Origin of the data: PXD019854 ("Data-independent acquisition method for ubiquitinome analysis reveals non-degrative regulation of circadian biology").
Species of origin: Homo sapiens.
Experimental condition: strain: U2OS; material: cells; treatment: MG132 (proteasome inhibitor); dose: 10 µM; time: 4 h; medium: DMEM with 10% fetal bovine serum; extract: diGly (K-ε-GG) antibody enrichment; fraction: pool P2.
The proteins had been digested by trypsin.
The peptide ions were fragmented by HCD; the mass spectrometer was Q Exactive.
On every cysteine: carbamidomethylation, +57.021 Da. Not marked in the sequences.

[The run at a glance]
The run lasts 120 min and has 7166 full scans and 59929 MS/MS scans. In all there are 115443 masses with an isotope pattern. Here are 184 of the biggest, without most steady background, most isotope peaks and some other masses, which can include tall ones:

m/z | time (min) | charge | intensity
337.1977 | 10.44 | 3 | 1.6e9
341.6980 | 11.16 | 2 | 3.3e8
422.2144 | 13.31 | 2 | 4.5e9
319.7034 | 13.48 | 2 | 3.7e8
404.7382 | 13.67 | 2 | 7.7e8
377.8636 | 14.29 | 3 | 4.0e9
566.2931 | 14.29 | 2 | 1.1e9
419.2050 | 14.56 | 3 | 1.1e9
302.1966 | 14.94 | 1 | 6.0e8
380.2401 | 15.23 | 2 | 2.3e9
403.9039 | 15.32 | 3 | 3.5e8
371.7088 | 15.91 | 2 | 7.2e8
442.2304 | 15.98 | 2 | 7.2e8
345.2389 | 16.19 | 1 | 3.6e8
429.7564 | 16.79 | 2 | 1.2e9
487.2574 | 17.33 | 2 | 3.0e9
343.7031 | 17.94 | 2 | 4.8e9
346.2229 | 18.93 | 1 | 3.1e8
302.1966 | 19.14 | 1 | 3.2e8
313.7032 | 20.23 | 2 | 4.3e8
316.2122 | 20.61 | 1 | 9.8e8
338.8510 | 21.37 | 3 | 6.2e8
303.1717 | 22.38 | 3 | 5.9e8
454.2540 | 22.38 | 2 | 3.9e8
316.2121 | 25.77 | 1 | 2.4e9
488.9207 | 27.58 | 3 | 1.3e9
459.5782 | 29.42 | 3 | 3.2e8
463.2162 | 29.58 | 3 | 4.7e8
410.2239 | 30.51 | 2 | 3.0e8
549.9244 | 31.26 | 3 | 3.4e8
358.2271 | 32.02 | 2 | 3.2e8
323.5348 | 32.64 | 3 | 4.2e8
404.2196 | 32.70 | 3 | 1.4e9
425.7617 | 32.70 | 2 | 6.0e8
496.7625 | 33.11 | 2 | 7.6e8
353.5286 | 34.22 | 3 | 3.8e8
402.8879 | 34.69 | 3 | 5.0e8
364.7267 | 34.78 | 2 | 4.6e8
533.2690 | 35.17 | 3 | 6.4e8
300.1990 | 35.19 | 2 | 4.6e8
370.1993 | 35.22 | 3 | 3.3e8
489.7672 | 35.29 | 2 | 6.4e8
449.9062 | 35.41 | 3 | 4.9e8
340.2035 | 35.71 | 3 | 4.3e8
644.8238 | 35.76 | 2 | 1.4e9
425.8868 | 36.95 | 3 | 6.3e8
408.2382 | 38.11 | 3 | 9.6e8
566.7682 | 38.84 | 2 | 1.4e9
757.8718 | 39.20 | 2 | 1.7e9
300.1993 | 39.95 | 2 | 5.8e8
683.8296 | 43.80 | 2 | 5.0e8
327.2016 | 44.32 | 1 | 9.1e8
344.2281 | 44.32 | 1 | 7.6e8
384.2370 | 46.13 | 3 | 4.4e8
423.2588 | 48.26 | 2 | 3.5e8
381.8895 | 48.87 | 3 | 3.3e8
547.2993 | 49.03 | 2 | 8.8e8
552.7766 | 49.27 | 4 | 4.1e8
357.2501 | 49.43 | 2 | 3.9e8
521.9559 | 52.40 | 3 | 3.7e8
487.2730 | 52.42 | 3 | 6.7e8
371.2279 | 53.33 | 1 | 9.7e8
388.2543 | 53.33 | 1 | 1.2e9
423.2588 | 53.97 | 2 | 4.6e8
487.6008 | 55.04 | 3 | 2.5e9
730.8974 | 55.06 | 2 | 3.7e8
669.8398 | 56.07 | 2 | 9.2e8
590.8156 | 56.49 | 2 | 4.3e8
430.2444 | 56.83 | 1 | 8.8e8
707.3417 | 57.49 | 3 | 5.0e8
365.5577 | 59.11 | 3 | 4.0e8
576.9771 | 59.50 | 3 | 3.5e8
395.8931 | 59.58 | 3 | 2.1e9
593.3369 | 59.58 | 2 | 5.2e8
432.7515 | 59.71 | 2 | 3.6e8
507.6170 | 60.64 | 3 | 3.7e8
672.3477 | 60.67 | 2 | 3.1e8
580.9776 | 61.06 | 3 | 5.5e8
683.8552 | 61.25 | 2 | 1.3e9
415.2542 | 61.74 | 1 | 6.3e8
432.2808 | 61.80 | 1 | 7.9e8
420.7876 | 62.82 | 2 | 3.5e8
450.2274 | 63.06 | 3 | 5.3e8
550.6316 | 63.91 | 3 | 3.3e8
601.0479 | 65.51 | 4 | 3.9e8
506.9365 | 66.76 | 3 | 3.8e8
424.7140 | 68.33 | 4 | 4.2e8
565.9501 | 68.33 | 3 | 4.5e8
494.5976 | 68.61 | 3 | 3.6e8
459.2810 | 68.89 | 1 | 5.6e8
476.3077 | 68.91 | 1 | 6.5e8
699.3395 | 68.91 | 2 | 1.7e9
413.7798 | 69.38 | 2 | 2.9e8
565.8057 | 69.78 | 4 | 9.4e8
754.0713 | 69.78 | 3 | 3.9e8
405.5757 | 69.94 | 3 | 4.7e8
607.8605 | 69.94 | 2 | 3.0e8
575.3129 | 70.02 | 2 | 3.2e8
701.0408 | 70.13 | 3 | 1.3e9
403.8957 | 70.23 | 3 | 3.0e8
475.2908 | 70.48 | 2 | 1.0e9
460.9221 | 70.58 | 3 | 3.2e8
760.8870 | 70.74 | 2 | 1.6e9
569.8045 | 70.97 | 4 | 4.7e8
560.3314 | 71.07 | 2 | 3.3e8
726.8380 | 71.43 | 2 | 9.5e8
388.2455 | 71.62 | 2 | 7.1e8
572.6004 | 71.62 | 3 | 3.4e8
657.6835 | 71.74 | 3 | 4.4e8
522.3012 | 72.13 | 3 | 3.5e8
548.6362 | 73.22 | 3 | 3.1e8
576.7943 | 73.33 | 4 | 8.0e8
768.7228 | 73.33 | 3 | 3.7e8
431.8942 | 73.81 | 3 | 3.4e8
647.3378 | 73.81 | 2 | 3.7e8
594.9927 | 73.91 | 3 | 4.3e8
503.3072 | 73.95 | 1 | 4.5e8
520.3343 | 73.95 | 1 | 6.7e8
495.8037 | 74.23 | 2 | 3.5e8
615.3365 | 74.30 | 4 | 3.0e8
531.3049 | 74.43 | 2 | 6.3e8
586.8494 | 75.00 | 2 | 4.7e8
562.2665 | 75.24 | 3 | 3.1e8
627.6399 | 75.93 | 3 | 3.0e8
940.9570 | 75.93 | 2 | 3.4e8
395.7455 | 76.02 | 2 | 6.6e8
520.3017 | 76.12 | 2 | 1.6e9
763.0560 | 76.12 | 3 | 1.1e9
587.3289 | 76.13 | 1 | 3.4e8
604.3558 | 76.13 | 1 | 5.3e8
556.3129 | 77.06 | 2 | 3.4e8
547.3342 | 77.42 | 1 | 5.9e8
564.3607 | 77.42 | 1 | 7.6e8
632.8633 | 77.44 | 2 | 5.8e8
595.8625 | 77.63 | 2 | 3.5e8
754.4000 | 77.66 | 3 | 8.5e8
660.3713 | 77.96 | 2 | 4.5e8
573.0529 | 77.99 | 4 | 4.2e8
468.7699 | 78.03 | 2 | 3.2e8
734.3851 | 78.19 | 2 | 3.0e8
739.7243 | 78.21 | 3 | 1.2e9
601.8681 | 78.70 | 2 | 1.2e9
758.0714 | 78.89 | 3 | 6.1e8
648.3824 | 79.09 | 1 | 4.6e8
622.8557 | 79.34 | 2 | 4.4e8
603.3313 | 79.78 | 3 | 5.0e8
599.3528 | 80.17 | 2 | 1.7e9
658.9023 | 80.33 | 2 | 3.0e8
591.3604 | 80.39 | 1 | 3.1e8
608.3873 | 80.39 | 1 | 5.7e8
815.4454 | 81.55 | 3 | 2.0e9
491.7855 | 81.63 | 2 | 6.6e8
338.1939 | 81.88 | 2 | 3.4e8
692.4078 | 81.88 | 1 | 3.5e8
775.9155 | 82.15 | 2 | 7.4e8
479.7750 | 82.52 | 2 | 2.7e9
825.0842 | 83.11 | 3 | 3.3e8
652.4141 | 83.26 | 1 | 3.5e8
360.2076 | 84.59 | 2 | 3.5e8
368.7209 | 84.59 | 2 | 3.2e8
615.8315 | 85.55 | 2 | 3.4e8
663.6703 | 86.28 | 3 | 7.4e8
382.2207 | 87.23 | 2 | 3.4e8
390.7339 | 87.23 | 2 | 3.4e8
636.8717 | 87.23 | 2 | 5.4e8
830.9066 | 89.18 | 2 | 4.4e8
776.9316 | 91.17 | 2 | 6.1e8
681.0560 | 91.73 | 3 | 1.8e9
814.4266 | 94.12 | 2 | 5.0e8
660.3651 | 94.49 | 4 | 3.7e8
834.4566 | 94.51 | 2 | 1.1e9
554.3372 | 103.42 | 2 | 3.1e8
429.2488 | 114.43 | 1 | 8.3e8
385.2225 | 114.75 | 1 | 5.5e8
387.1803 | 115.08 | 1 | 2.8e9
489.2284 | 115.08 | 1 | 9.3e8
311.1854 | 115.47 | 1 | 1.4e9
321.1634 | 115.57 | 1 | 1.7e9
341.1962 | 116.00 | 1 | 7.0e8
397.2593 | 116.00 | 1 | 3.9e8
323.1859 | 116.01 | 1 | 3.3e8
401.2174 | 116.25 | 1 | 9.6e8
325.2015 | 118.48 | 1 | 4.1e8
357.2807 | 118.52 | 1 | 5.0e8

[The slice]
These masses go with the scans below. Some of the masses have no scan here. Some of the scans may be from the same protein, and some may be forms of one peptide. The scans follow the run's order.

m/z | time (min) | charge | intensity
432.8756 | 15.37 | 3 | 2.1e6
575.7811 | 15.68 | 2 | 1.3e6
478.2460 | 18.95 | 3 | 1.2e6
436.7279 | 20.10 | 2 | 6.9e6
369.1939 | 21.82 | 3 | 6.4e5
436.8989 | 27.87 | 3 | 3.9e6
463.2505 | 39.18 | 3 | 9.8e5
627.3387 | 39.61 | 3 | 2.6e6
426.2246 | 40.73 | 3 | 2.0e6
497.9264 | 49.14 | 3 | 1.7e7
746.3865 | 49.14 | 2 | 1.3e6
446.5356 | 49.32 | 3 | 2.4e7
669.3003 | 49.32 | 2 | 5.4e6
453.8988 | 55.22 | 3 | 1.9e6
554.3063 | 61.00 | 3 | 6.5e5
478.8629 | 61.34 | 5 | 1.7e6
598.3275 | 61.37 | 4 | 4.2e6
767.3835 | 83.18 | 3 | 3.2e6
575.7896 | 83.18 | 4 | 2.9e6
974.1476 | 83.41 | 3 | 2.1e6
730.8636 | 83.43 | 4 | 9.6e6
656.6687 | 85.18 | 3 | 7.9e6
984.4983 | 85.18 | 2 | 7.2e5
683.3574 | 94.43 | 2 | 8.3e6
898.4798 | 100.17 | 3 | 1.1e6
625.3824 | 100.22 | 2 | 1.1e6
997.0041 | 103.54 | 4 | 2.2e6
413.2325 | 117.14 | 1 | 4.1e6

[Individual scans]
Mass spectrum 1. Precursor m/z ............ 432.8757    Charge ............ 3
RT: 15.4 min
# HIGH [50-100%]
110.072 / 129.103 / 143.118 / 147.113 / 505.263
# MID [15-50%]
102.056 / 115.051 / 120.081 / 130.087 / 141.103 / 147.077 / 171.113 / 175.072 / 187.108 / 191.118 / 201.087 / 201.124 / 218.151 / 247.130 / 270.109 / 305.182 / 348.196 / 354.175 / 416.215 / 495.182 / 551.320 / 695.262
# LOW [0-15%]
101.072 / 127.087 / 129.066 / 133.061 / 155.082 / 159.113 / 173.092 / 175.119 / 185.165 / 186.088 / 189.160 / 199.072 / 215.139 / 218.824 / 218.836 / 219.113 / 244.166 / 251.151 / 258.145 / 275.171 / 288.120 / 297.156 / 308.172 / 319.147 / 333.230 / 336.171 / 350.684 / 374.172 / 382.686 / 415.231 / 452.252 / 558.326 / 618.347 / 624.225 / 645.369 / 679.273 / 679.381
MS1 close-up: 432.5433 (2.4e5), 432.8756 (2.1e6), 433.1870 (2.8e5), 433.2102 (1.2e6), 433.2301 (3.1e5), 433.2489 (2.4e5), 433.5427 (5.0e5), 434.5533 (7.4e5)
What each peak is: 147.113: y1 +K, 218.151: y2 +A, 305.182: y3 +S, 505.263: y5 +AE, 618.347: y6 +L, 175.072: b2 +SS, 679.273: b5 +K[+114.0429]M[+15.9949]D, 129.103: y1-H2O, 130.087: y1-NH3, 201.124: y2-NH3, 416.215: y4-H2O, 147.077: a2, 270.109: int. AES-H2O, 288.120: int. AES, 102.056: imm(E)
Proposed peptide: SSK[+114.0429]M[+15.9949]DLAESAK
Certainty: 0.99
From: Elongator complex protein 4 (ELP4, Q96EB1)

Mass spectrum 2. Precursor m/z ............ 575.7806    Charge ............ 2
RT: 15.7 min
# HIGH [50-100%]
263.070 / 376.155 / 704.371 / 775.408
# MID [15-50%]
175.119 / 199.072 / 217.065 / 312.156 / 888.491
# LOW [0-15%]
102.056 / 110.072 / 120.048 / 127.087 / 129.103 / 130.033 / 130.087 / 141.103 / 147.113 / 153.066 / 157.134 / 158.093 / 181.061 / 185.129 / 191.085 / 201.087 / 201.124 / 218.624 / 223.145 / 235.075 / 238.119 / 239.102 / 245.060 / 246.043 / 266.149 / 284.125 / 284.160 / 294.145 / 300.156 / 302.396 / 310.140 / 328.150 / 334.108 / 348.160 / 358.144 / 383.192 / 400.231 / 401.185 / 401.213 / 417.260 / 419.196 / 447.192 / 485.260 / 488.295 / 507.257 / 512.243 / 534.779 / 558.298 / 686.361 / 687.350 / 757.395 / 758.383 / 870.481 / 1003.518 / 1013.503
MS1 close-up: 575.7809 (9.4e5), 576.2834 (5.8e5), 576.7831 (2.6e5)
What each peak is: 175.119: y1 +R, 417.260: y2 +K[+114.0429], 488.295: y3 +A, 704.371: y5 +ES, 775.408: y6 +A, 888.491: y7 +L, 1003.518: y8 +D, 263.070: b2 +M[+15.9949]D, 376.155: b3 +L, 447.192: b4 +A, 158.093: y1-NH3, 400.231: y2-NH3, 558.298: y4-NH3, 686.361: y5-H2O, 687.350: y5-NH3, 757.395: y6-H2O, 758.383: y6-NH3, 870.481: y7-H2O, 199.072: b2-CH4SO, 245.060: b2-H2O, 312.156: b3-CH4SO, 358.144: b3-H2O, 383.192: b4-CH4SO, 120.048: a1, 235.075: a2, 348.160: a3, 419.196: a4, 157.134: int. LA-CO, 185.129: int. LA, 201.087: int. AE, 300.156: int. DLA, 401.213: int. SAK[+114.0429], 102.056: imm(E)
Proposed peptide: M[+15.9949]DLAESAK[+114.0429]R
Certainty: 0.99
From: Elongator complex protein 4 (ELP4, Q96EB1)

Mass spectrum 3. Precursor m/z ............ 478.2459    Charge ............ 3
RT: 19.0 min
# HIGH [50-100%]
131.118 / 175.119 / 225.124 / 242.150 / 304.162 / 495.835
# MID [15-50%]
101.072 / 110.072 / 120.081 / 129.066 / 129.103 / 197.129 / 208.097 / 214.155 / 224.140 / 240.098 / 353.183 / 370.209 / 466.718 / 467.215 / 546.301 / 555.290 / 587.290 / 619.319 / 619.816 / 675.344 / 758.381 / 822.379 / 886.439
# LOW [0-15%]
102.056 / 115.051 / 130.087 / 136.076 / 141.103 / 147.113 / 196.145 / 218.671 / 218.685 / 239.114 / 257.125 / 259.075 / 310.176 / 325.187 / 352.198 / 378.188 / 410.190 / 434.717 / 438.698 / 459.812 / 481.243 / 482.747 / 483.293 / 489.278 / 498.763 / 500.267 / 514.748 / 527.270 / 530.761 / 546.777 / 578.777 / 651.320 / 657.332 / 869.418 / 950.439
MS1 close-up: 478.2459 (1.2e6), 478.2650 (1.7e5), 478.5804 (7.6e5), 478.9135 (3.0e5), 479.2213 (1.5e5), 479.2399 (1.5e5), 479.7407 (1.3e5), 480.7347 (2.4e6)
What each peak is: 175.119: y1 +R, 304.162: y2 +E, 546.301: y3 +K[+114.0429], 675.344: y4 +E, 822.379: y5 +M[+15.9949], 950.439: y6 +Q, 242.150: b2 +LQ, 370.209: b3 +Q, 483.293: b4 +L, 758.381: b6 +QM[+15.9949], 657.332: y4-H2O, 886.439: y6-CH4SO, 466.718: y6-H2O^2, 587.290: y8-H2O^2, 651.320: y9-H2O^2, 224.140: b2-H2O, 225.124: b2-NH3, 352.198: b3-H2O, 353.183: b3-NH3, 869.418: b7-H2O, 214.155: a2, 257.125: int. QQ, 101.072: imm(Q), 102.056: imm(E), 467.215: y6-H2O^2 isotope
Proposed peptide: LQQLQM[+15.9949]EK[+114.0429]ER
Certainty: 0.99
From: Transcriptional coactivator YAP1 (YAP1, P46937)

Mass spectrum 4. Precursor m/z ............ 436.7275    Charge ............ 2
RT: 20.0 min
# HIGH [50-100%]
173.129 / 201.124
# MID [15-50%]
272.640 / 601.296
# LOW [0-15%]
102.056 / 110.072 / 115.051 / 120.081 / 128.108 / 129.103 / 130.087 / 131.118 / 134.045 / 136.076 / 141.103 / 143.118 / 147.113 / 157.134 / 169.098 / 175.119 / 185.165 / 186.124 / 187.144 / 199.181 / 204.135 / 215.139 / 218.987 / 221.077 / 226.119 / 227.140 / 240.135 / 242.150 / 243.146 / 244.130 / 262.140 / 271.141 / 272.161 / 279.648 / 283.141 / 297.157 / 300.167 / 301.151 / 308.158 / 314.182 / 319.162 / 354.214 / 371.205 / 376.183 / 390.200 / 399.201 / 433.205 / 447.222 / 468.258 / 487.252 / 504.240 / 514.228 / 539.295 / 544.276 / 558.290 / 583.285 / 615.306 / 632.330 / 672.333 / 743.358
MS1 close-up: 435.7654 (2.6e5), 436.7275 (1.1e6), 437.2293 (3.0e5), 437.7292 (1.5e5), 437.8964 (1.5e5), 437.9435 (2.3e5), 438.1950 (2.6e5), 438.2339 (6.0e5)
What each peak is: 134.045: y1 +D, 376.183: y2 +K[+114.0429], 433.205: y3 +G, 504.240: y4 +A, 601.296: y5 +P, 301.151: y5^2, 672.333: y6 +A, 201.124: b2 +SL, 272.161: b3 +A, 583.285: y5-H2O, 173.129: a2, 141.103: int. AP-CO, 169.098: int. AP, 226.119: int. PAG, 240.135: int. APA, 297.157: int. APAG, 300.167: int. GK[+114.0429], 371.205: int. AGK[+114.0429], 468.258: int. PAGK[+114.0429]
Proposed peptide: SLAPAGK[+114.0429]D
Certainty: 0.85
From: Pyrroline-5-carboxylate reductase 1, mitochondrial (PYCR1, P32322)

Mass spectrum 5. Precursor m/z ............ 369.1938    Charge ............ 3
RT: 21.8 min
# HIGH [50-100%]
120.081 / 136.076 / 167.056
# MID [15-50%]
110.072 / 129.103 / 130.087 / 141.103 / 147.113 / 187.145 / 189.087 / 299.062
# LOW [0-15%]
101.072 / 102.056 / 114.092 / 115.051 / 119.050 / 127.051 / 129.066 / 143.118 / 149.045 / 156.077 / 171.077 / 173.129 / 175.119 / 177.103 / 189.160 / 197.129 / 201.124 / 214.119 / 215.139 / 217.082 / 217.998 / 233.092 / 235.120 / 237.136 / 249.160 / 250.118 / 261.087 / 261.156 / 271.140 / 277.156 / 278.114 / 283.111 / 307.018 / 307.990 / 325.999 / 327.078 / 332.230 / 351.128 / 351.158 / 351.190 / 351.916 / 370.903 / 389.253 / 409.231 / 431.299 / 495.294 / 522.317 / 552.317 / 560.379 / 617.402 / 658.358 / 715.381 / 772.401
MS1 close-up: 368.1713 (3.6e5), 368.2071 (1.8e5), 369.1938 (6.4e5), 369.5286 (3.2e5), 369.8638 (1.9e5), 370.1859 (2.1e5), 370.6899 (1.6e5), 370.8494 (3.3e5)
What each peak is: 147.113: y1 +K, 389.253: y2 +K[+114.0429], 552.317: y3 +Y, 715.381: y4 +Y, 277.156: b2 +IY, 129.103: y1-H2O, 130.087: y1-NH3, 249.160: a2, 136.076: imm(Y)
Proposed peptide: IYNYYK[+114.0429]K
Certainty: 0.80
From: Transaldolase (TALDO1, P37837), if the peptide is right

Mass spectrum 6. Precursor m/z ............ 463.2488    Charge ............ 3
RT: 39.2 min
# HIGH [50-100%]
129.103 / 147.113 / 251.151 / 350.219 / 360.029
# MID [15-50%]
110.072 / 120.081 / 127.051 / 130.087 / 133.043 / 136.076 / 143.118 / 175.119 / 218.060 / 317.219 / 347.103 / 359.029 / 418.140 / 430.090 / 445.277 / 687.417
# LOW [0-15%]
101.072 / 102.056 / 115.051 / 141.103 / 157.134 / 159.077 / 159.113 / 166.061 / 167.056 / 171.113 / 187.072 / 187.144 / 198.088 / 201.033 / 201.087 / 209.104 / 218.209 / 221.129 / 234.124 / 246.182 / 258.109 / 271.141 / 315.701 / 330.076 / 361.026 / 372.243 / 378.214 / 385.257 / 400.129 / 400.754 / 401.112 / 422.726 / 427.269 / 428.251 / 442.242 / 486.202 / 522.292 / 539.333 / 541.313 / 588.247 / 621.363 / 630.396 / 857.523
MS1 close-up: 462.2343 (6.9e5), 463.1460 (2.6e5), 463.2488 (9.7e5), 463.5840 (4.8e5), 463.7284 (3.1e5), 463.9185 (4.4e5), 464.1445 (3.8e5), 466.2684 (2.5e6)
What each peak is: 147.113: y1 +K, 246.182: y2 +V, 317.219: y3 +A, 159.113: y3^2, 445.277: y4 +Q, 687.417: y5 +K[+114.0429], 400.754: y6^2 +L, 857.523: y7 +G, 218.060: b2 +CG, 347.103: b3 +E, 418.140: b4 +A, 588.247: b6 +LG, 129.103: y1-H2O, 130.087: y1-NH3, 427.269: y4-H2O, 428.251: y4-NH3, 400.129: b4-H2O, 133.043: a1, 258.109: int. GEA, 442.242: int. K[+114.0429]QA, 541.313: int. GLK[+114.0429]Q, 101.072: imm(Q), 102.056: imm(E)
Proposed peptide: CGEALGLK[+114.0429]QAVK
Certainty: 0.99
From: General transcription factor II-I (GTF2I, P78347)

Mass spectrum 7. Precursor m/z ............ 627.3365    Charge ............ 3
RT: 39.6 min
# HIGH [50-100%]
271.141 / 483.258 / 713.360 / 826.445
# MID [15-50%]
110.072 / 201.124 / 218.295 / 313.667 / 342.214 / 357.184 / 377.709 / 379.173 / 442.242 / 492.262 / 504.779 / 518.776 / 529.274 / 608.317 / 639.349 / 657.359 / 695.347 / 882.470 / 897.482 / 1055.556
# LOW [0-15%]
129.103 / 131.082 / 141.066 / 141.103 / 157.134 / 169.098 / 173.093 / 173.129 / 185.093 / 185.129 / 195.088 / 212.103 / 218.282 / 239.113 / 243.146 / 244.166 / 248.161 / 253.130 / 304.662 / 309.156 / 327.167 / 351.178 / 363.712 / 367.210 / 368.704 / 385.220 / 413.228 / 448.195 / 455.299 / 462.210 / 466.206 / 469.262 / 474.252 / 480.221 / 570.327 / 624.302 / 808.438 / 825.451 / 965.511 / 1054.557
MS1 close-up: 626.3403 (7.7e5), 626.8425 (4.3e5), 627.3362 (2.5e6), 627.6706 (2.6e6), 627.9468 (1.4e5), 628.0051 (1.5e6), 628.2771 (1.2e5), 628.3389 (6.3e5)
What each peak is: 248.161: y2 +TK, 385.220: y3 +H, 442.242: y4 +G, 529.274: y5 +S, 313.667: y6^2 +P, 713.360: y7 +S, 357.184: y7^2, 826.445: y8 +L, 897.482: y9 +A, 1055.556: y11 +GT, 342.214: b2 +VK[+114.0429], 455.299: b3 +L, 570.327: b4 +D, 657.359: b5 +S, 377.709: b6^2 +P, 825.451: b7 +A, 413.228: b7^2, 882.470: b8 +G, 492.262: b9^2 +T, 1054.557: b10 +A, 129.103: y1-H2O, 367.210: y3-H2O, 608.317: y6-H2O, 304.662: y6-H2O^2, 695.347: y7-H2O, 808.438: y8-H2O, 639.349: b5-H2O, 368.704: b6-H2O^2, 965.511: b9-H2O, 483.258: b9-H2O^2, 518.776: b10-H2O^2, 141.103: int. PA-CO, 157.134: int. AL-CO, 169.098: int. PA, 173.093: int. TA, 173.129: int. LS-CO, 185.093: int. SP, 185.129: int. AL, 195.088: int. GH, 201.124: int. LS, 239.113: int. HT, 327.167: int. PAGT, 379.173: int. PSGH, 480.221: int. PSGHT, 110.072: imm(H)
Proposed peptide: VK[+114.0429]LDSPAGTALSPSGHTK
Certainty: 0.99
From: Pyrroline-5-carboxylate reductase 1, mitochondrial (PYCR1, P32322)

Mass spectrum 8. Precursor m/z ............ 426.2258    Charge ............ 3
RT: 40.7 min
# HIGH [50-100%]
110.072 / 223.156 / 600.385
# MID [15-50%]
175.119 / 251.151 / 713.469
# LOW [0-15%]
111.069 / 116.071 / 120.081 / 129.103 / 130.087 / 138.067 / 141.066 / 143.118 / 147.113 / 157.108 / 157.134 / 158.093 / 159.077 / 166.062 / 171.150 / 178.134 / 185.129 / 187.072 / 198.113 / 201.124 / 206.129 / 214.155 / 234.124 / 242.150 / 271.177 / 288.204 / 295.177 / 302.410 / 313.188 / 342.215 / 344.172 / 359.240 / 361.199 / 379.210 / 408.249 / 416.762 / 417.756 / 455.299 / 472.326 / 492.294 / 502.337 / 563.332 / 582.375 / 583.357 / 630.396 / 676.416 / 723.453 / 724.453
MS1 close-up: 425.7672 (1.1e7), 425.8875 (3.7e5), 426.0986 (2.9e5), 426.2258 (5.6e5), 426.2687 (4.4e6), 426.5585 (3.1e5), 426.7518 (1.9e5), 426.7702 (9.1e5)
What each peak is: 175.119: y1 +R, 288.204: y2 +L, 359.240: y3 +A, 472.326: y4 +L, 157.108: y1-H2O, 158.093: y1-NH3, 271.177: y2-NH3, 342.215: y3-NH3, 455.299: y4-NH3, 583.357: y5-H2O
Proposed peptide: SSSREQELALR selected as M+1
Certainty: 0.55

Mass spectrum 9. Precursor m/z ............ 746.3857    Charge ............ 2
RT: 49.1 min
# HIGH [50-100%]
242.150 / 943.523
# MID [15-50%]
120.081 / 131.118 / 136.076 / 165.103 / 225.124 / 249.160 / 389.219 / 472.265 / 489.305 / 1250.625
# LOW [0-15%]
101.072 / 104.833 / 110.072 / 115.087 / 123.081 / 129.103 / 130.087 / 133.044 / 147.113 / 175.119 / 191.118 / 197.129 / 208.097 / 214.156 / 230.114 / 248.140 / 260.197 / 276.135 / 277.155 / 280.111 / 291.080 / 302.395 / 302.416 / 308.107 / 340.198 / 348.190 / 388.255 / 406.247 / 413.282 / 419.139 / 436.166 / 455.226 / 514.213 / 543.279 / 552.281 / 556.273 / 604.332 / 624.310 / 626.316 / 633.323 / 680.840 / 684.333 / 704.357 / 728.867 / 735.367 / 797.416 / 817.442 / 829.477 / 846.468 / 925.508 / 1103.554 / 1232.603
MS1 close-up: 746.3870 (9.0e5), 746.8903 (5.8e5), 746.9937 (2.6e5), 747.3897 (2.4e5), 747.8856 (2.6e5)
What each peak is: 147.113: y1 +K, 260.197: y2 +L, 388.255: y3 +Q, 489.305: y4 +T, 604.332: y5 +D, 846.468: y6 +K[+114.0429], 943.523: y7 +P, 472.265: y7^2, 1103.554: y8 +C, 552.281: y8^2, 1250.625: y9 +F, 242.150: b2 +LQ, 389.219: b3 +F, 129.103: y1-H2O, 130.087: y1-NH3, 925.508: y7-H2O, 543.279: y8-H2O^2, 1232.603: y9-H2O, 680.840: y10-H2O^2, 225.124: b2-NH3, 214.156: a2, 230.114: int. TQ, 248.140: int. QF-CO, 276.135: int. QF, 280.111: int. FC-CO, 308.107: int. FC, 340.198: int. PK[+114.0429], 436.166: int. QFC, 455.226: int. PK[+114.0429]D, 556.273: int. PK[+114.0429]DT, 684.333: int. PK[+114.0429]DTQ, 797.416: int. PK[+114.0429]DTQL, 101.072: imm(Q), 120.081: imm(F), 133.044: imm(C(cam))
Proposed peptide: LQFCPK[+114.0429]DTQLK
Certainty: 0.99
From: Deoxyribonuclease TATDN1 (TATDN1, Q6P1N9)

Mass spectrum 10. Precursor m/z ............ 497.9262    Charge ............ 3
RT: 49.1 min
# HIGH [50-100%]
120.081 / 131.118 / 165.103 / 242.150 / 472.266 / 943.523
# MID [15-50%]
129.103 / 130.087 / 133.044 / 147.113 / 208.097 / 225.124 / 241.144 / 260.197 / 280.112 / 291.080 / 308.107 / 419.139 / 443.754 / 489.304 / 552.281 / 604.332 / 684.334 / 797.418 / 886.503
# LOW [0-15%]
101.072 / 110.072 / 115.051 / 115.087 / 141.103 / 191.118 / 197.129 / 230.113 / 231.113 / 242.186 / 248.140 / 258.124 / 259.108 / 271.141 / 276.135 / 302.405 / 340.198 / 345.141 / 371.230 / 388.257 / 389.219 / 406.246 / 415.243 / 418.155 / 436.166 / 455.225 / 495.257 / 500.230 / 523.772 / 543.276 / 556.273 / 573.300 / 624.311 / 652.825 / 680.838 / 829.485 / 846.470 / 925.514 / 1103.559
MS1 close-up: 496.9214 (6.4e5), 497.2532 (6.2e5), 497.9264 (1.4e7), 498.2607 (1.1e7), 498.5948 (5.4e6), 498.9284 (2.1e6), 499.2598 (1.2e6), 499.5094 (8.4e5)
Same neutral mass as scan 9, in a different charge state and at about the same time. Shared peaks include that scan's y3, y4, y5, y6, y7, y7^2, y8 and y8^2.
What each peak is: 147.113: y1 +K, 260.197: y2 +L, 388.257: y3 +Q, 489.304: y4 +T, 604.332: y5 +D, 846.470: y6 +K[+114.0429], 943.523: y7 +P, 472.266: y7^2, 1103.559: y8 +C, 552.281: y8^2, 242.150: b2 +LQ, 389.219: b3 +F, 129.103: y1-H2O, 130.087: y1-NH3, 242.186: y2-H2O, 371.230: y3-NH3, 925.514: y7-H2O, 543.276: y8-H2O^2, 680.838: y10-H2O^2, 225.124: b2-NH3, 230.113: int. TQ, 248.140: int. QF-CO, 276.135: int. QF, 280.112: int. FC-CO, 308.107: int. FC, 340.198: int. PK[+114.0429], 345.141: int. DTQ, 436.166: int. QFC, 455.225: int. PK[+114.0429]D, 500.230: int. CPK[+114.0429], 556.273: int. PK[+114.0429]DT, 684.334: int. PK[+114.0429]DTQ, 797.418: int. PK[+114.0429]DTQL, 101.072: imm(Q), 120.081: imm(F), 133.044: imm(C(cam))
Proposed peptide: LQFCPK[+114.0429]DTQLK
Certainty: 0.99
From: Deoxyribonuclease TATDN1 (TATDN1, Q6P1N9)

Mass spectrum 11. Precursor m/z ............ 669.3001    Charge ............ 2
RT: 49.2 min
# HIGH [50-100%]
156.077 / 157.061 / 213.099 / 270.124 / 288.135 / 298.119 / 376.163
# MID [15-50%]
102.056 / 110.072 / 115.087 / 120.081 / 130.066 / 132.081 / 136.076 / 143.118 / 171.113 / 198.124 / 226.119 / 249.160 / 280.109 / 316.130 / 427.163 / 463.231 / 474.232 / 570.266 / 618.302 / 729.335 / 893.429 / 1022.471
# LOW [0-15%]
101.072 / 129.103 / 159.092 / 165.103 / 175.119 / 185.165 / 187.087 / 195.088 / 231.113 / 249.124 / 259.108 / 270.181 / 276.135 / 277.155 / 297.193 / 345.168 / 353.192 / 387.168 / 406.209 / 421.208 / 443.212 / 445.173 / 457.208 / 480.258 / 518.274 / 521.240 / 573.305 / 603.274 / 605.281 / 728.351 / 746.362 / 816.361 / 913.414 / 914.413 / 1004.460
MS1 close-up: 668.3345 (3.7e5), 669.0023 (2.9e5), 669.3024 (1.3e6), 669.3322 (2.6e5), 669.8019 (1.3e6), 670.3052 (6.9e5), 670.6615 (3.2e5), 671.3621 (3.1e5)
What each peak is: 156.077: y1 +H, 213.099: y2 +G, 376.163: y3 +Y, 618.302: y4 +K[+114.0429], 746.362: y5 +Q, 893.429: y6 +F, 1022.471: y7 +E, 316.130: b2 +EW, 445.173: b3 +E, 195.088: y2-H2O, 729.335: y5-NH3, 1004.460: y7-H2O, 298.119: b2-H2O, 427.163: b3-H2O, 102.056: a1, 288.135: a2, 276.135: int. FQ, 406.209: int. K[+114.0429]Y, 463.231: int. K[+114.0429]YG, 518.274: int. FQK[+114.0429], 101.072: imm(Q), 110.072: imm(H), 120.081: imm(F), 136.076: imm(Y), 159.092: imm(W)
Proposed peptide: EWEFQK[+114.0429]YGH
Certainty: 0.99
From: E3 ubiquitin-protein ligase RBX1 (RBX1, P62877)

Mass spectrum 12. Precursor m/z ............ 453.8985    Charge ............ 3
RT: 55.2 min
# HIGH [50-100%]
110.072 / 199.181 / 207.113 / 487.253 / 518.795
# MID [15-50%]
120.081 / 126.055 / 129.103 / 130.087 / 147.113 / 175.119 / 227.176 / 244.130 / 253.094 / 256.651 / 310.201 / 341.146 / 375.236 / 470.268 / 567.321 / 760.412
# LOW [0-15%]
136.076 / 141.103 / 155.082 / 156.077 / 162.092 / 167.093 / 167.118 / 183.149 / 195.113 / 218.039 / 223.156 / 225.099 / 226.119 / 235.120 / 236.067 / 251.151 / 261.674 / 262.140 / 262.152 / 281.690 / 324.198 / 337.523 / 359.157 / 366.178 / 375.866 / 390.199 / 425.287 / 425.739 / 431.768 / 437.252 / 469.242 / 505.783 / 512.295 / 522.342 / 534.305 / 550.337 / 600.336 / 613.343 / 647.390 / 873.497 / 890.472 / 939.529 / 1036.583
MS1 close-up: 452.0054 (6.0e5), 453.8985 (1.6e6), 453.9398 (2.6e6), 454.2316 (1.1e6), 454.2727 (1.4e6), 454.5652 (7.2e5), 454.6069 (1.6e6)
What each peak is: 175.119: y1 +R, 262.152: y2 +S, 375.236: y3 +I, 512.295: y4 +H, 256.651: y4^2, 613.343: y5 +T, 760.412: y6 +F, 873.497: y7 +I, 437.252: y7^2, 505.783: y8^2 +H, 337.523: y8^3, 375.866: y9^3 +D, 207.113: a2, 366.178: int. DHI, 110.072: imm(H), 120.081: imm(F)
Proposed peptide: SFDHIFTHISR
Certainty: 0.99
From: Kinesin-like protein KIF3B (KIF3B, O15066)

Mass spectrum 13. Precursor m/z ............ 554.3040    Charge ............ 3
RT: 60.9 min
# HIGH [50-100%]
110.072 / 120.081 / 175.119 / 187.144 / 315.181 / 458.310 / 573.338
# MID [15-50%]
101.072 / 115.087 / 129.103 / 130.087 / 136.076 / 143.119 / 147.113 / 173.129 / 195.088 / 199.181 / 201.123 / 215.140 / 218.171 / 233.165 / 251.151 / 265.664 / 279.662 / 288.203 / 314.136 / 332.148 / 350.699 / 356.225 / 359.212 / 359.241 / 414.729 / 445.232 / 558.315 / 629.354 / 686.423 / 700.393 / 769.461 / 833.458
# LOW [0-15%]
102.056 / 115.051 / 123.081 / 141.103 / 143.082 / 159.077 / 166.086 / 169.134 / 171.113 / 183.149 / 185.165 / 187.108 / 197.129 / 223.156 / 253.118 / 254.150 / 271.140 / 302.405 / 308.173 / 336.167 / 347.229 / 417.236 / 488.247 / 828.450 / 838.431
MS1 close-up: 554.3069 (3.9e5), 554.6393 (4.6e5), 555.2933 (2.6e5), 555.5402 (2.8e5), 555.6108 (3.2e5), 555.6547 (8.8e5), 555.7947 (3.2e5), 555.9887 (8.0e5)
What each peak is: 175.119: y1 +R, 288.203: y2 +I, 359.241: y3 +A, 458.310: y4 +V, 573.338: y5 +D, 686.423: y6 +L, 833.458: y7 +M[+15.9949], 417.236: y7^2, 195.088: b2 +HG, 332.148: b3 +H, 445.232: b4 +L, 558.315: b5 +I, 279.662: b5^2, 629.354: b6 +A, 315.181: b6^2, 700.393: b7 +A, 350.699: b7^2, 828.450: b8 +Q, 414.729: b8^2, 488.247: b9^2 +M[+15.9949], 769.461: y7-CH4SO, 314.136: b3-H2O, 115.087: int. AA-CO, 143.082: int. AA, 143.119: int. VA-CO, 171.113: int. VA, 223.156: int. HL-CO, 251.151: int. HL, 271.140: int. AAQ, 308.173: int. GHL, 101.072: imm(Q), 110.072: imm(H)
Proposed peptide: HGHLIAAQM[+15.9949]LDVAIR
Certainty: 0.99
From: AP-3 complex subunit delta-1 (AP3D1, O14617)

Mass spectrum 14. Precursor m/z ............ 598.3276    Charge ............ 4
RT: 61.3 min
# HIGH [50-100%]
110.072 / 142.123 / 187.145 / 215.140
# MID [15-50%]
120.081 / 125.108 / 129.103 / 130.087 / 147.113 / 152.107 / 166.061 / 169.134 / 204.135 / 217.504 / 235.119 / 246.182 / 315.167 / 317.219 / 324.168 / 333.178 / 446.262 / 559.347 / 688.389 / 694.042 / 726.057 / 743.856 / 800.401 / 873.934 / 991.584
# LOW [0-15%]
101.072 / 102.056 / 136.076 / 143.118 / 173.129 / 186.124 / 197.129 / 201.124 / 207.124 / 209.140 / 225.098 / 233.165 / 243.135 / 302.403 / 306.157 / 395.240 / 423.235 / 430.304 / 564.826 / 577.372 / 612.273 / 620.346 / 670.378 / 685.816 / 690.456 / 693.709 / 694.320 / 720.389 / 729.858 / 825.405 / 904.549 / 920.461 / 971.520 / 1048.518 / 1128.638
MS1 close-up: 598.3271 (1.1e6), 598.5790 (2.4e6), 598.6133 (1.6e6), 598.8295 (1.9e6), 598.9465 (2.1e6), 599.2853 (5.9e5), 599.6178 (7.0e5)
What each peak is: 147.113: y1 +K, 246.182: y2 +V, 317.219: y3 +A, 430.304: y4 +L, 577.372: y5 +F, 690.456: y6 +L, 904.549: y8 +DV, 991.584: y9 +S, 1128.638: y10 +H, 564.826: y10^2, 971.520: y16^2, 693.709: y17^3 +H, 726.057: y18^3 +P, 215.140: b2 +LT, 129.103: y1-H2O, 130.087: y1-NH3, 620.346: y11-NH3^2, 197.129: b2-H2O, 187.145: a2, 173.129: int. TV-CO, 201.124: int. TV, 207.124: int. PH-CO, 225.098: int. HS, 235.119: int. PH, 101.072: imm(Q), 102.056: imm(E), 110.072: imm(H), 120.081: imm(F), 694.042: y17^3 isotope
Proposed peptide: LTPHNK[+114.0429]ETVQHSDVLFLAVK
Certainty: 0.99
From: Pyrroline-5-carboxylate reductase 1, mitochondrial (PYCR1, P32322)

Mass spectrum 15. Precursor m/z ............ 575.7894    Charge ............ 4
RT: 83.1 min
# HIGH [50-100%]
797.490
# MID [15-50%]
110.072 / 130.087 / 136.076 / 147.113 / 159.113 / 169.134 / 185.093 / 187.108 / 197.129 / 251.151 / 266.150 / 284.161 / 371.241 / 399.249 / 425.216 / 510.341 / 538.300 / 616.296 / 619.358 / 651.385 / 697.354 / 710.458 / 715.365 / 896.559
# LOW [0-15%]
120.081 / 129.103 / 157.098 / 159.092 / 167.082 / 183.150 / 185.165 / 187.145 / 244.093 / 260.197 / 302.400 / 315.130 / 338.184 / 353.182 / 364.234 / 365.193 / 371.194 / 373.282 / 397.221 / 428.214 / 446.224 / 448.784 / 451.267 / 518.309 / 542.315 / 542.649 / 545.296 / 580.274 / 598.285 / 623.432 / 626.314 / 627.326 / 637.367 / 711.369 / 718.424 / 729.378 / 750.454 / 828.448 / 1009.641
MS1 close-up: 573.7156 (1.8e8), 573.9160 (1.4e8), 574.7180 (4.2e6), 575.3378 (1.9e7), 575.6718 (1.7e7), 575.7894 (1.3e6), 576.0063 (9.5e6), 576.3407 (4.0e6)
What each peak is: 371.241: y3 +PVR, 518.309: y4 +F, 619.358: y5 +T, 718.424: y6 +V, 110.072: imm(H), 120.081: imm(F), 136.076: imm(Y), 159.092: imm(W)
Proposed peptide: FHM[+15.9949]YEGYPLWK[+114.0429]VTFPVR
Certainty: 0.90
From: Purine nucleoside phosphorylase (PNP, P00491)
Apparently also in the isolation window: VPSVSSSALVSSLHLLK (3+), giving 147.113: y1, 197.129: b2, 260.197: y2, 284.161: b3, 373.282: y3, 510.341: y4, 710.458: y6, 715.365: b8, 797.490: y7, 828.448: b9, 896.559: y8, 1009.641: y9

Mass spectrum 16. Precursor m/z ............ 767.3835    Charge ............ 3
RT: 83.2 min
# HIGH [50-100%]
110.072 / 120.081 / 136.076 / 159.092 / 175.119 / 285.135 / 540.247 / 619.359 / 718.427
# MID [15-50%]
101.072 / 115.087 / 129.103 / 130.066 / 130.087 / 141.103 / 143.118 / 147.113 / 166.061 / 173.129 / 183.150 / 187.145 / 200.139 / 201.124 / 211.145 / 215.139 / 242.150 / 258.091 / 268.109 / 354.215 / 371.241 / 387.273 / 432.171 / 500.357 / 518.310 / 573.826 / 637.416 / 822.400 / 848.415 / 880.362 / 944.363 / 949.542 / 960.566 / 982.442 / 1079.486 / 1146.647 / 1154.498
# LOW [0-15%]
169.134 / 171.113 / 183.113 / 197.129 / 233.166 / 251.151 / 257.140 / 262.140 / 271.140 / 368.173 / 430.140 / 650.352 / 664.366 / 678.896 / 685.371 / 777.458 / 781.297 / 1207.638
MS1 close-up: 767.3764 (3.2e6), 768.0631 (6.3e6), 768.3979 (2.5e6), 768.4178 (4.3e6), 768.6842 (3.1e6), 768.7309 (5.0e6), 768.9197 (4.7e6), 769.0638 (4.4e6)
The same neutral mass as scan 15, at another charge and at about the same time. The peaks in common include that scan's y3, y4, y5 and y6.
What each peak is: 175.119: y1 +R, 371.241: y3 +PV, 518.310: y4 +F, 619.359: y5 +T, 718.427: y6 +V, 960.566: y7 +K[+114.0429], 1146.647: y8 +W, 573.826: y8^2, 678.896: y10^2 +PL, 285.135: b2 +FH, 432.171: b3 +M[+15.9949], 781.297: b6 +YEG, 944.363: b7 +Y, 1154.498: b9 +PL, 354.215: y3-NH3, 368.173: b3-CH4SO, 880.362: b7-CH4SO, 257.140: a2, 169.134: int. PV-CO, 173.129: int. VT-CO, 183.113: int. VT-H2O, 183.150: int. PL-CO, 197.129: int. PV, 201.124: int. VT, 211.145: int. PL, 110.072: imm(H), 120.081: imm(F), 136.076: imm(Y), 159.092: imm(W)
Proposed peptide: FHM[+15.9949]YEGYPLWK[+114.0429]VTFPVR
Certainty: 0.99
From: Purine nucleoside phosphorylase (PNP, P00491)

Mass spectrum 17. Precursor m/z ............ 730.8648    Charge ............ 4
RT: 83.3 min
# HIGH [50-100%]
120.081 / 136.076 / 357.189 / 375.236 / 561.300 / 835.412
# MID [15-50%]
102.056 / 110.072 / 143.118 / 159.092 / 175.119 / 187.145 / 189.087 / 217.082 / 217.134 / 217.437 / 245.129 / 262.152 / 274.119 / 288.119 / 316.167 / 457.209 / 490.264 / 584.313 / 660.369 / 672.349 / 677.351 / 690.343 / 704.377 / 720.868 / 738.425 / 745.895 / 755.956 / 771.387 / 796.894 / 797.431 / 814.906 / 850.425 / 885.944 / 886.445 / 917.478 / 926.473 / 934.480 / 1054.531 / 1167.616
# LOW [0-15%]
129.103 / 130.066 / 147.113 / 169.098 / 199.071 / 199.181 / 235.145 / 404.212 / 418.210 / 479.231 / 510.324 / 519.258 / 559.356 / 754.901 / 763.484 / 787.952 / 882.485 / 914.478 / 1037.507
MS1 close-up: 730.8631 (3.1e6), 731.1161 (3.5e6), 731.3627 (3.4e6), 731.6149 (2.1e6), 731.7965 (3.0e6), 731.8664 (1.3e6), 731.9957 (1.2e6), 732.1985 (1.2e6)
What each peak is: 175.119: y1 +R, 262.152: y2 +S, 375.236: y3 +L, 490.264: y4 +D, 561.300: y5 +A, 660.369: y6 +V, 797.431: y7 +H, 926.473: y8 +E, 1054.531: y9 +Q, 1167.616: y10 +L, 584.313: y10^2, 677.351: y11^2 +W, 720.868: y12^2 +S, 771.387: y13^2 +T, 814.906: y14^2 +S, 850.425: y15^2 +A, 885.944: y16^2 +A, 357.189: b2 +NK[+114.0429], 672.349: b5 +PFA, 835.412: b6 +Y, 418.210: b6^2, 934.480: b7 +V, 1037.507: y9-NH3, 519.258: y9-NH3^2, 189.087: int. ST, 199.071: int. SE-H2O, 217.082: int. SE, 217.134: int. PF-CO, 245.129: int. PF, 274.119: int. SW, 288.119: int. SEA, 316.167: int. PFA, 479.231: int. PFAY, 102.056: imm(E), 110.072: imm(H), 120.081: imm(F), 136.076: imm(Y), 159.092: imm(W), 886.445: y16^2 isotope
Proposed peptide: NK[+114.0429]PFAYVSEAASTSWLQEHVADLSR
Certainty: 0.99
From: Zinc transporter 6 (SLC30A6, Q6NXT4)

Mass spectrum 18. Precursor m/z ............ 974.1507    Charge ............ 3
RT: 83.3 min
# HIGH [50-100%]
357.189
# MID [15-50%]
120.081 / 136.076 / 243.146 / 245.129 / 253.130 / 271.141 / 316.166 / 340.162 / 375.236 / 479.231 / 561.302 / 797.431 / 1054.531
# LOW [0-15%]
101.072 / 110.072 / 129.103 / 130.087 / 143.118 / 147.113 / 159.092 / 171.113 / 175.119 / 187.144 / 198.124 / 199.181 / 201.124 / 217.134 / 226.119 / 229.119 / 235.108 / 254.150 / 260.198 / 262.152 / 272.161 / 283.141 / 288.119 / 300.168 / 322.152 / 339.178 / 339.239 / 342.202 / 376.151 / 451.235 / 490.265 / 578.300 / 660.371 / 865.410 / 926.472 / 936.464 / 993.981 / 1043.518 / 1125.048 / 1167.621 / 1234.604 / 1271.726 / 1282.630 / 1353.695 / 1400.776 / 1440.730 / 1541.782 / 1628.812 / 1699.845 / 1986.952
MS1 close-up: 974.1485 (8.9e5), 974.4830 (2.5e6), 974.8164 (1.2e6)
The same neutral mass as scan 17, at another charge and at about the same time. The peaks in common include that scan's y3, y4, y5, y6, y7, y8, y9 and y10.
What each peak is: 175.119: y1 +R, 262.152: y2 +S, 375.236: y3 +L, 490.265: y4 +D, 561.302: y5 +A, 660.371: y6 +V, 797.431: y7 +H, 926.472: y8 +E, 1054.531: y9 +Q, 1167.621: y10 +L, 1353.695: y11 +W, 1440.730: y12 +S, 1541.782: y13 +T, 1628.812: y14 +S, 1699.845: y15 +A, 1986.952: y18 +SEA, 993.981: y18^2, 1043.518: y19^2 +V, 1125.048: y20^2 +Y, 1282.630: y23^2 +PFA, 357.189: b2 +NK[+114.0429], 339.178: b2-H2O, 340.162: b2-NH3, 143.118: int. VA-CO, 171.113: int. VA, 201.124: int. LS, 217.134: int. PF-CO, 229.119: int. DL, 235.108: int. AY, 245.129: int. PF, 288.119: int. SEA, 316.166: int. PFA, 479.231: int. PFAY, 578.300: int. PFAYV, 101.072: imm(Q), 110.072: imm(H), 120.081: imm(F), 136.076: imm(Y), 159.092: imm(W)
Proposed peptide: NK[+114.0429]PFAYVSEAASTSWLQEHVADLSR
Certainty: 0.99
From: Zinc transporter 6 (SLC30A6, Q6NXT4)

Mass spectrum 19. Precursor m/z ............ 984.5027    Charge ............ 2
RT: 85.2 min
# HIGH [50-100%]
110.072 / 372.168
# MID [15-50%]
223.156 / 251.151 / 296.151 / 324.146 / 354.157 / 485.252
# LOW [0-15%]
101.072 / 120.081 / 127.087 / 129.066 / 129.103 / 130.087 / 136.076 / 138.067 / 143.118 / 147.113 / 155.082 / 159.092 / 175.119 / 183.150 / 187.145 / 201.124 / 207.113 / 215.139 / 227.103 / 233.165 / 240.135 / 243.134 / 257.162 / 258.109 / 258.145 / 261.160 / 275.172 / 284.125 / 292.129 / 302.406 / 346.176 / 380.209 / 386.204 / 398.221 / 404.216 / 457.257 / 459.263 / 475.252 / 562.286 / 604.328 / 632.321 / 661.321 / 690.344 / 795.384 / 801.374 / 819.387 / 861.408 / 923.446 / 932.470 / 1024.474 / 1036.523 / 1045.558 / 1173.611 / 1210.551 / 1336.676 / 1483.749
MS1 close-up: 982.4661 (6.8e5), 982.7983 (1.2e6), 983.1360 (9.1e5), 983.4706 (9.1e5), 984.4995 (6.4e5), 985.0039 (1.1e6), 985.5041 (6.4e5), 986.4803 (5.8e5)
What each peak is: 147.113: y1 +K, 275.172: y2 +Q, 404.216: y3 +E, 475.252: y4 +A, 562.286: y5 +S, 690.344: y7 +GA, 819.387: y8 +E, 932.470: y9 +I, 1045.558: y10 +L, 1173.611: y11 +Q, 1336.676: y12 +Y, 1483.749: y13 +F, 372.168: b3 +SFH, 485.252: b4 +I, 632.321: b5 +F, 795.384: b6 +Y, 923.446: b7 +Q, 1036.523: b8 +L, 129.103: y1-H2O, 130.087: y1-NH3, 257.162: y2-H2O, 258.145: y2-NH3, 386.204: y3-H2O, 801.374: y8-H2O, 354.157: b3-H2O, 207.113: a2, 457.257: a4, 604.328: a5, 129.066: int. GA, 215.139: int. IE-CO, 223.156: int. HI-CO, 233.165: int. IF-CO, 243.134: int. IE, 251.151: int. HI, 258.109: int. EQ, 261.160: int. IF, 292.129: int. YQ, 398.221: int. FHI, 101.072: imm(Q), 110.072: imm(H), 120.081: imm(F), 136.076: imm(Y)
Proposed peptide: SFHIFYQLIEGASAEQK
Certainty: 0.99
From: Unconventional myosin-Ie (MYO1E, Q12965)

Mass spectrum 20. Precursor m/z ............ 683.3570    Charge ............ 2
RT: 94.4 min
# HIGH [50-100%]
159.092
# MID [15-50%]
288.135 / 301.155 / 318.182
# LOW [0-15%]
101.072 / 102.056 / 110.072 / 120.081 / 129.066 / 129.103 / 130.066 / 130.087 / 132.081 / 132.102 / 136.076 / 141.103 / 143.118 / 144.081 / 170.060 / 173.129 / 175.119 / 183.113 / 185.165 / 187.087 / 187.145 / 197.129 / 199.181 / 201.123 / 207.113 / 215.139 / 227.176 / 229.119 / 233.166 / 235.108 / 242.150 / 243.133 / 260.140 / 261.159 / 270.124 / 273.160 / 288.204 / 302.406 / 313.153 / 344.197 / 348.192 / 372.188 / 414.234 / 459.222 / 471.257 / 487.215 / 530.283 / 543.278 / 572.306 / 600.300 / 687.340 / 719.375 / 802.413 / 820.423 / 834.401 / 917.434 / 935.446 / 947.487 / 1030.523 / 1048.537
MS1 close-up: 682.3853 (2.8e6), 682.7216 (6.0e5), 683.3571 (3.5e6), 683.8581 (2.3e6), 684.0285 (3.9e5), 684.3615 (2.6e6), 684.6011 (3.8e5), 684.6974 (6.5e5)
What each peak is: 132.102: y1 +L, 318.182: y2 +W, 229.119: b2 +LD, 471.257: b3 +K[+114.0429], 600.300: b4 +E, 687.340: b5 +S, 834.401: b6 +F, 947.487: b7 +L, 1048.537: b8 +T, 1030.523: b8-H2O, 201.123: a2, 572.306: a4, 187.145: int. LT-CO, 197.129: int. LT-H2O, 207.113: int. SF-CO, 215.139: int. LT, 233.166: int. FL-CO, 235.108: int. SF, 260.140: int. TW-CO, 261.159: int. FL, 270.124: int. TW-H2O, 288.135: int. TW, 348.192: int. SFL, 372.188: int. K[+114.0429]E, 459.222: int. K[+114.0429]ES, 487.215: int. DK[+114.0429]E, 102.056: imm(E), 120.081: imm(F), 159.092: imm(W)
Proposed peptide: LDK[+114.0429]ESFLTWL
Certainty: 0.99
From: Transcriptional coactivator YAP1 (YAP1, P46937)

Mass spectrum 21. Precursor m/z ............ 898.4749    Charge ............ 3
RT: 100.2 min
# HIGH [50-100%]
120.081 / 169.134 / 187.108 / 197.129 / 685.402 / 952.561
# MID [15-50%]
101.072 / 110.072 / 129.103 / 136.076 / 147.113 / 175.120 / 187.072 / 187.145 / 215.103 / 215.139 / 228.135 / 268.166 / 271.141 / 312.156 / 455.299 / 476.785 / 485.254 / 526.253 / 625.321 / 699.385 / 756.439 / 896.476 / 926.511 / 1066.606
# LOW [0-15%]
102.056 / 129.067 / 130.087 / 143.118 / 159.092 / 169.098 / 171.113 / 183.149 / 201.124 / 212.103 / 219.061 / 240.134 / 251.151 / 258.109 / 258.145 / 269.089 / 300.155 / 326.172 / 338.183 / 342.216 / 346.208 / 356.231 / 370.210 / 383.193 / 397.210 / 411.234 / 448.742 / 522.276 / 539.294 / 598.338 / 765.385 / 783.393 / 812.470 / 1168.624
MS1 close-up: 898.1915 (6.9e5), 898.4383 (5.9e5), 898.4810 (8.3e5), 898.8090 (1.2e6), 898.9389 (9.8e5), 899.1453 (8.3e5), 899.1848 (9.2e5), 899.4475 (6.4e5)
What each peak is: 147.113: y1 +K, 346.208: y3 +AQ, 685.402: y5 +PK[+114.0429], 756.439: y6 +A, 952.561: y8 +PV, 476.785: y8^2, 1066.606: y9 +N, 215.103: b2 +DV, 312.156: b3 +P, 129.103: y1-H2O, 130.087: y1-NH3, 258.145: y2-NH3, 370.210: y6-NH3^2, 187.108: a2, 258.109: int. AGE, 268.166: int. PVA, 300.155: int. VAE, 397.210: int. PVAE, 411.234: int. APK[+114.0429], 526.253: int. PVAEE, 539.294: int. PK[+114.0429]AQ, 625.321: int. PVAEEV, 101.072: imm(Q), 102.056: imm(E), 120.081: imm(F)
Proposed peptide: DVPVAEEVSALFAGELNPVAPK[+114.0429]AQK
Certainty: 0.90
From: AP-3 complex subunit delta-1 (AP3D1, O14617)

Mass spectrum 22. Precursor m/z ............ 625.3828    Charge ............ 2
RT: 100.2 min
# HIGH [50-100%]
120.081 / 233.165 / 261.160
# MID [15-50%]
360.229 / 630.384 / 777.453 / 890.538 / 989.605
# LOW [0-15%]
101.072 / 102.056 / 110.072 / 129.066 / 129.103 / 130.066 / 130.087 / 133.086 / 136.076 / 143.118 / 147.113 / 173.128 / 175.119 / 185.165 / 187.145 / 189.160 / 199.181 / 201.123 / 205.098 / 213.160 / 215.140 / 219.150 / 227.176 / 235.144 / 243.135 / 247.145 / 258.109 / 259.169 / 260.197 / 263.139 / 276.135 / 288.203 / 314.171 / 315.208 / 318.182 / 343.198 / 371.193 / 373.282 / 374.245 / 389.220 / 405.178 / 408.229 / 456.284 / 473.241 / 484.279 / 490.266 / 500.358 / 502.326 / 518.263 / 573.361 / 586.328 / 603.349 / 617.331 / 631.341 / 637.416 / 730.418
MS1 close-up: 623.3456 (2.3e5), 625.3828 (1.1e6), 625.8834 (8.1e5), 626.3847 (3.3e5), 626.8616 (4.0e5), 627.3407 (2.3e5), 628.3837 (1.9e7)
What each peak is: 147.113: y1 +K, 260.197: y2 +L, 373.282: y3 +I, 502.326: y4 +E, 573.361: y5 +A, 630.384: y6 +G, 777.453: y7 +F, 890.538: y8 +L, 989.605: y9 +V, 261.160: b2 +LF, 360.229: b3 +V, 129.103: y1-H2O, 130.087: y1-NH3, 233.165: a2, 101.072: int. GA-CO, 129.066: int. GA, 185.165: int. VL-CO, 199.181: int. IL-CO, 205.098: int. FG, 213.160: int. VL, 215.140: int. EI-CO, 219.150: int. FV-CO, 227.176: int. IL, 243.135: int. EI, 247.145: int. FV, 258.109: int. GAE, 276.135: int. FGA, 314.171: int. AEI, 318.182: int. LFG, 371.193: int. GAEI, 389.220: int. LFGA, 405.178: int. FGAE, 102.056: imm(E), 120.081: imm(F)
Proposed peptide: LFVLFGAEILK
Certainty: 0.99
From: Transaldolase (TALDO1, P37837)

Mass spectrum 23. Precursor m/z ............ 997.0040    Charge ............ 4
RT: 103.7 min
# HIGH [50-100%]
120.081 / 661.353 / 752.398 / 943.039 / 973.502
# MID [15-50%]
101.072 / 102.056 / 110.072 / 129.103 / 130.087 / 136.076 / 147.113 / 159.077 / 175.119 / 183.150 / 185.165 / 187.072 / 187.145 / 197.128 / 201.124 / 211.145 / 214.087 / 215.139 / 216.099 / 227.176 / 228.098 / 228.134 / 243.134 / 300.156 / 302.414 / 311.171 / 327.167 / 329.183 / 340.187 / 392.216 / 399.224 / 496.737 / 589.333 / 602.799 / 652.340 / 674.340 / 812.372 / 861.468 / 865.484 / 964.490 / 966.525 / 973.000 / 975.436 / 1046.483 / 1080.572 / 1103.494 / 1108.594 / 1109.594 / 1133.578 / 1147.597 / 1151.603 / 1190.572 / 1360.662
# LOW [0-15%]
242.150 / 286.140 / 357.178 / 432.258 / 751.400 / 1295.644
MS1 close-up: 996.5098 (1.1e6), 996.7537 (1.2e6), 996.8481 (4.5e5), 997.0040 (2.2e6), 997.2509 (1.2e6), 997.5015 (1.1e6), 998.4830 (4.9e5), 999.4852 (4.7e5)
What each peak is: 147.113: y1 +K, 589.333: y5, 752.398: y6 +Y, 865.484: y7 +L, 966.525: y8 +T, 1080.572: y9 +N, 1151.603: y10 +A, 496.737: b8^2, 674.340: b11^2 +ILE, 1190.572: b20^2, 1295.644: b22^2 +PL, 129.103: y1-H2O, 130.087: y1-NH3, 975.436: b8-NH3, 216.099: a2, 311.171: int. NTL-H2O, 329.183: int. NTL, 340.187: int. PLE, 101.072: imm(Q), 102.056: imm(E), 110.072: imm(H), 136.076: imm(Y)
Proposed peptide: NEPCHIIQILEIM[+15.9949]SAVRDEDPLELANTLYNNTIK selected as M+2
Certainty: 0.90
From: Deoxyribonuclease TATDN1 (TATDN1, Q6P1N9)

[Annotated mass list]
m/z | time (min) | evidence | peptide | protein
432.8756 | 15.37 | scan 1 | SSK[+114.0429]M[+15.9949]DLAESAK | ELP4
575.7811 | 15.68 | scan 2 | M[+15.9949]DLAESAK[+114.0429]R | ELP4
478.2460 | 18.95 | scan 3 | LQQLQM[+15.9949]EK[+114.0429]ER | YAP1
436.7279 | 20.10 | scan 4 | SLAPAGK[+114.0429]D | PYCR1
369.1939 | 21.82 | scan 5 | IYNYYK[+114.0429]K (uncertain) | TALDO1, if the peptide is right
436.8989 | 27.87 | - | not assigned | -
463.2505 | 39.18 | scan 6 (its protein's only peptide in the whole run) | CGEALGLK[+114.0429]QAVK | GTF2I (rests on one peptide)
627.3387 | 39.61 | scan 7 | VK[+114.0429]LDSPAGTALSPSGHTK | PYCR1
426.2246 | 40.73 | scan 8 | SSSREQELALR selected as M+1 (uncertain) | -
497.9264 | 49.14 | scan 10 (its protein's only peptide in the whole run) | LQFCPK[+114.0429]DTQLK | TATDN1 (rests on one peptide)
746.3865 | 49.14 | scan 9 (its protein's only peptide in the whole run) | LQFCPK[+114.0429]DTQLK | TATDN1 (rests on one peptide)
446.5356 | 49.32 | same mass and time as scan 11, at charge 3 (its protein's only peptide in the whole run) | EWEFQK[+114.0429]YGH | RBX1 (rests on one peptide)
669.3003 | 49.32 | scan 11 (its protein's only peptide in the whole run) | EWEFQK[+114.0429]YGH | RBX1 (rests on one peptide)
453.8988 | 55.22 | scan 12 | SFDHIFTHISR | KIF3B
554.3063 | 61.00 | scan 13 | HGHLIAAQM[+15.9949]LDVAIR | AP3D1
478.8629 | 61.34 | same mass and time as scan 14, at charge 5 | LTPHNK[+114.0429]ETVQHSDVLFLAVK | PYCR1
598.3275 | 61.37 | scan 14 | LTPHNK[+114.0429]ETVQHSDVLFLAVK | PYCR1
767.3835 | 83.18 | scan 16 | FHM[+15.9949]YEGYPLWK[+114.0429]VTFPVR | PNP
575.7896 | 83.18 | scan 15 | FHM[+15.9949]YEGYPLWK[+114.0429]VTFPVR | PNP
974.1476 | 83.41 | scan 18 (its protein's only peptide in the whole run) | NK[+114.0429]PFAYVSEAASTSWLQEHVADLSR | SLC30A6 (rests on one peptide)
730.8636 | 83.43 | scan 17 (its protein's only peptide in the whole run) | NK[+114.0429]PFAYVSEAASTSWLQEHVADLSR | SLC30A6 (rests on one peptide)
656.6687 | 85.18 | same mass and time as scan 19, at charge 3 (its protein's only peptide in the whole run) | SFHIFYQLIEGASAEQK | MYO1E (rests on one peptide)
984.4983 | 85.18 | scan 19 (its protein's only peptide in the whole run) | SFHIFYQLIEGASAEQK | MYO1E (rests on one peptide)
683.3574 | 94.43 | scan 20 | LDK[+114.0429]ESFLTWL | YAP1
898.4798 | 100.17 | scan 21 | DVPVAEEVSALFAGELNPVAPK[+114.0429]AQK | AP3D1
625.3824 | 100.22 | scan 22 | LFVLFGAEILK | TALDO1
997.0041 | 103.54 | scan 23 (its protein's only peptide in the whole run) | NEPCHIIQILEIM[+15.9949]SAVRDEDPLELANTLYNNTIK selected as M+2 | TATDN1 (rests on one peptide)
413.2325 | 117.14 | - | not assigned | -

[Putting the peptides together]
- Scans 1 and 2: 2 peptides of Elongator complex protein 4 (ELP4, Q96EB1). These scans cover residues 396-407 of its 424 residues.
- Scans 3 and 20: 2 peptides of Transcriptional coactivator YAP1 (YAP1, P46937). These scans cover residues 308-317 and 495-504 of its 504 residues.
- Scans 4, 7 and 14: 3 peptides of Pyrroline-5-carboxylate reductase 1, mitochondrial (PYCR1, P32322). These scans cover residues 52-71, 290-307 and 312-319 of its 319 residues.
- Scans 9, 10 and 23: 2 peptides of Deoxyribonuclease TATDN1 (TATDN1, Q6P1N9). These scans cover residues 120-130 and 258-291 of its 297 residues.
- Scans 13 and 21: 2 peptides of AP-3 complex subunit delta-1 (AP3D1, O14617). These scans cover residues 433-447 and 589-613 of its 1153 residues.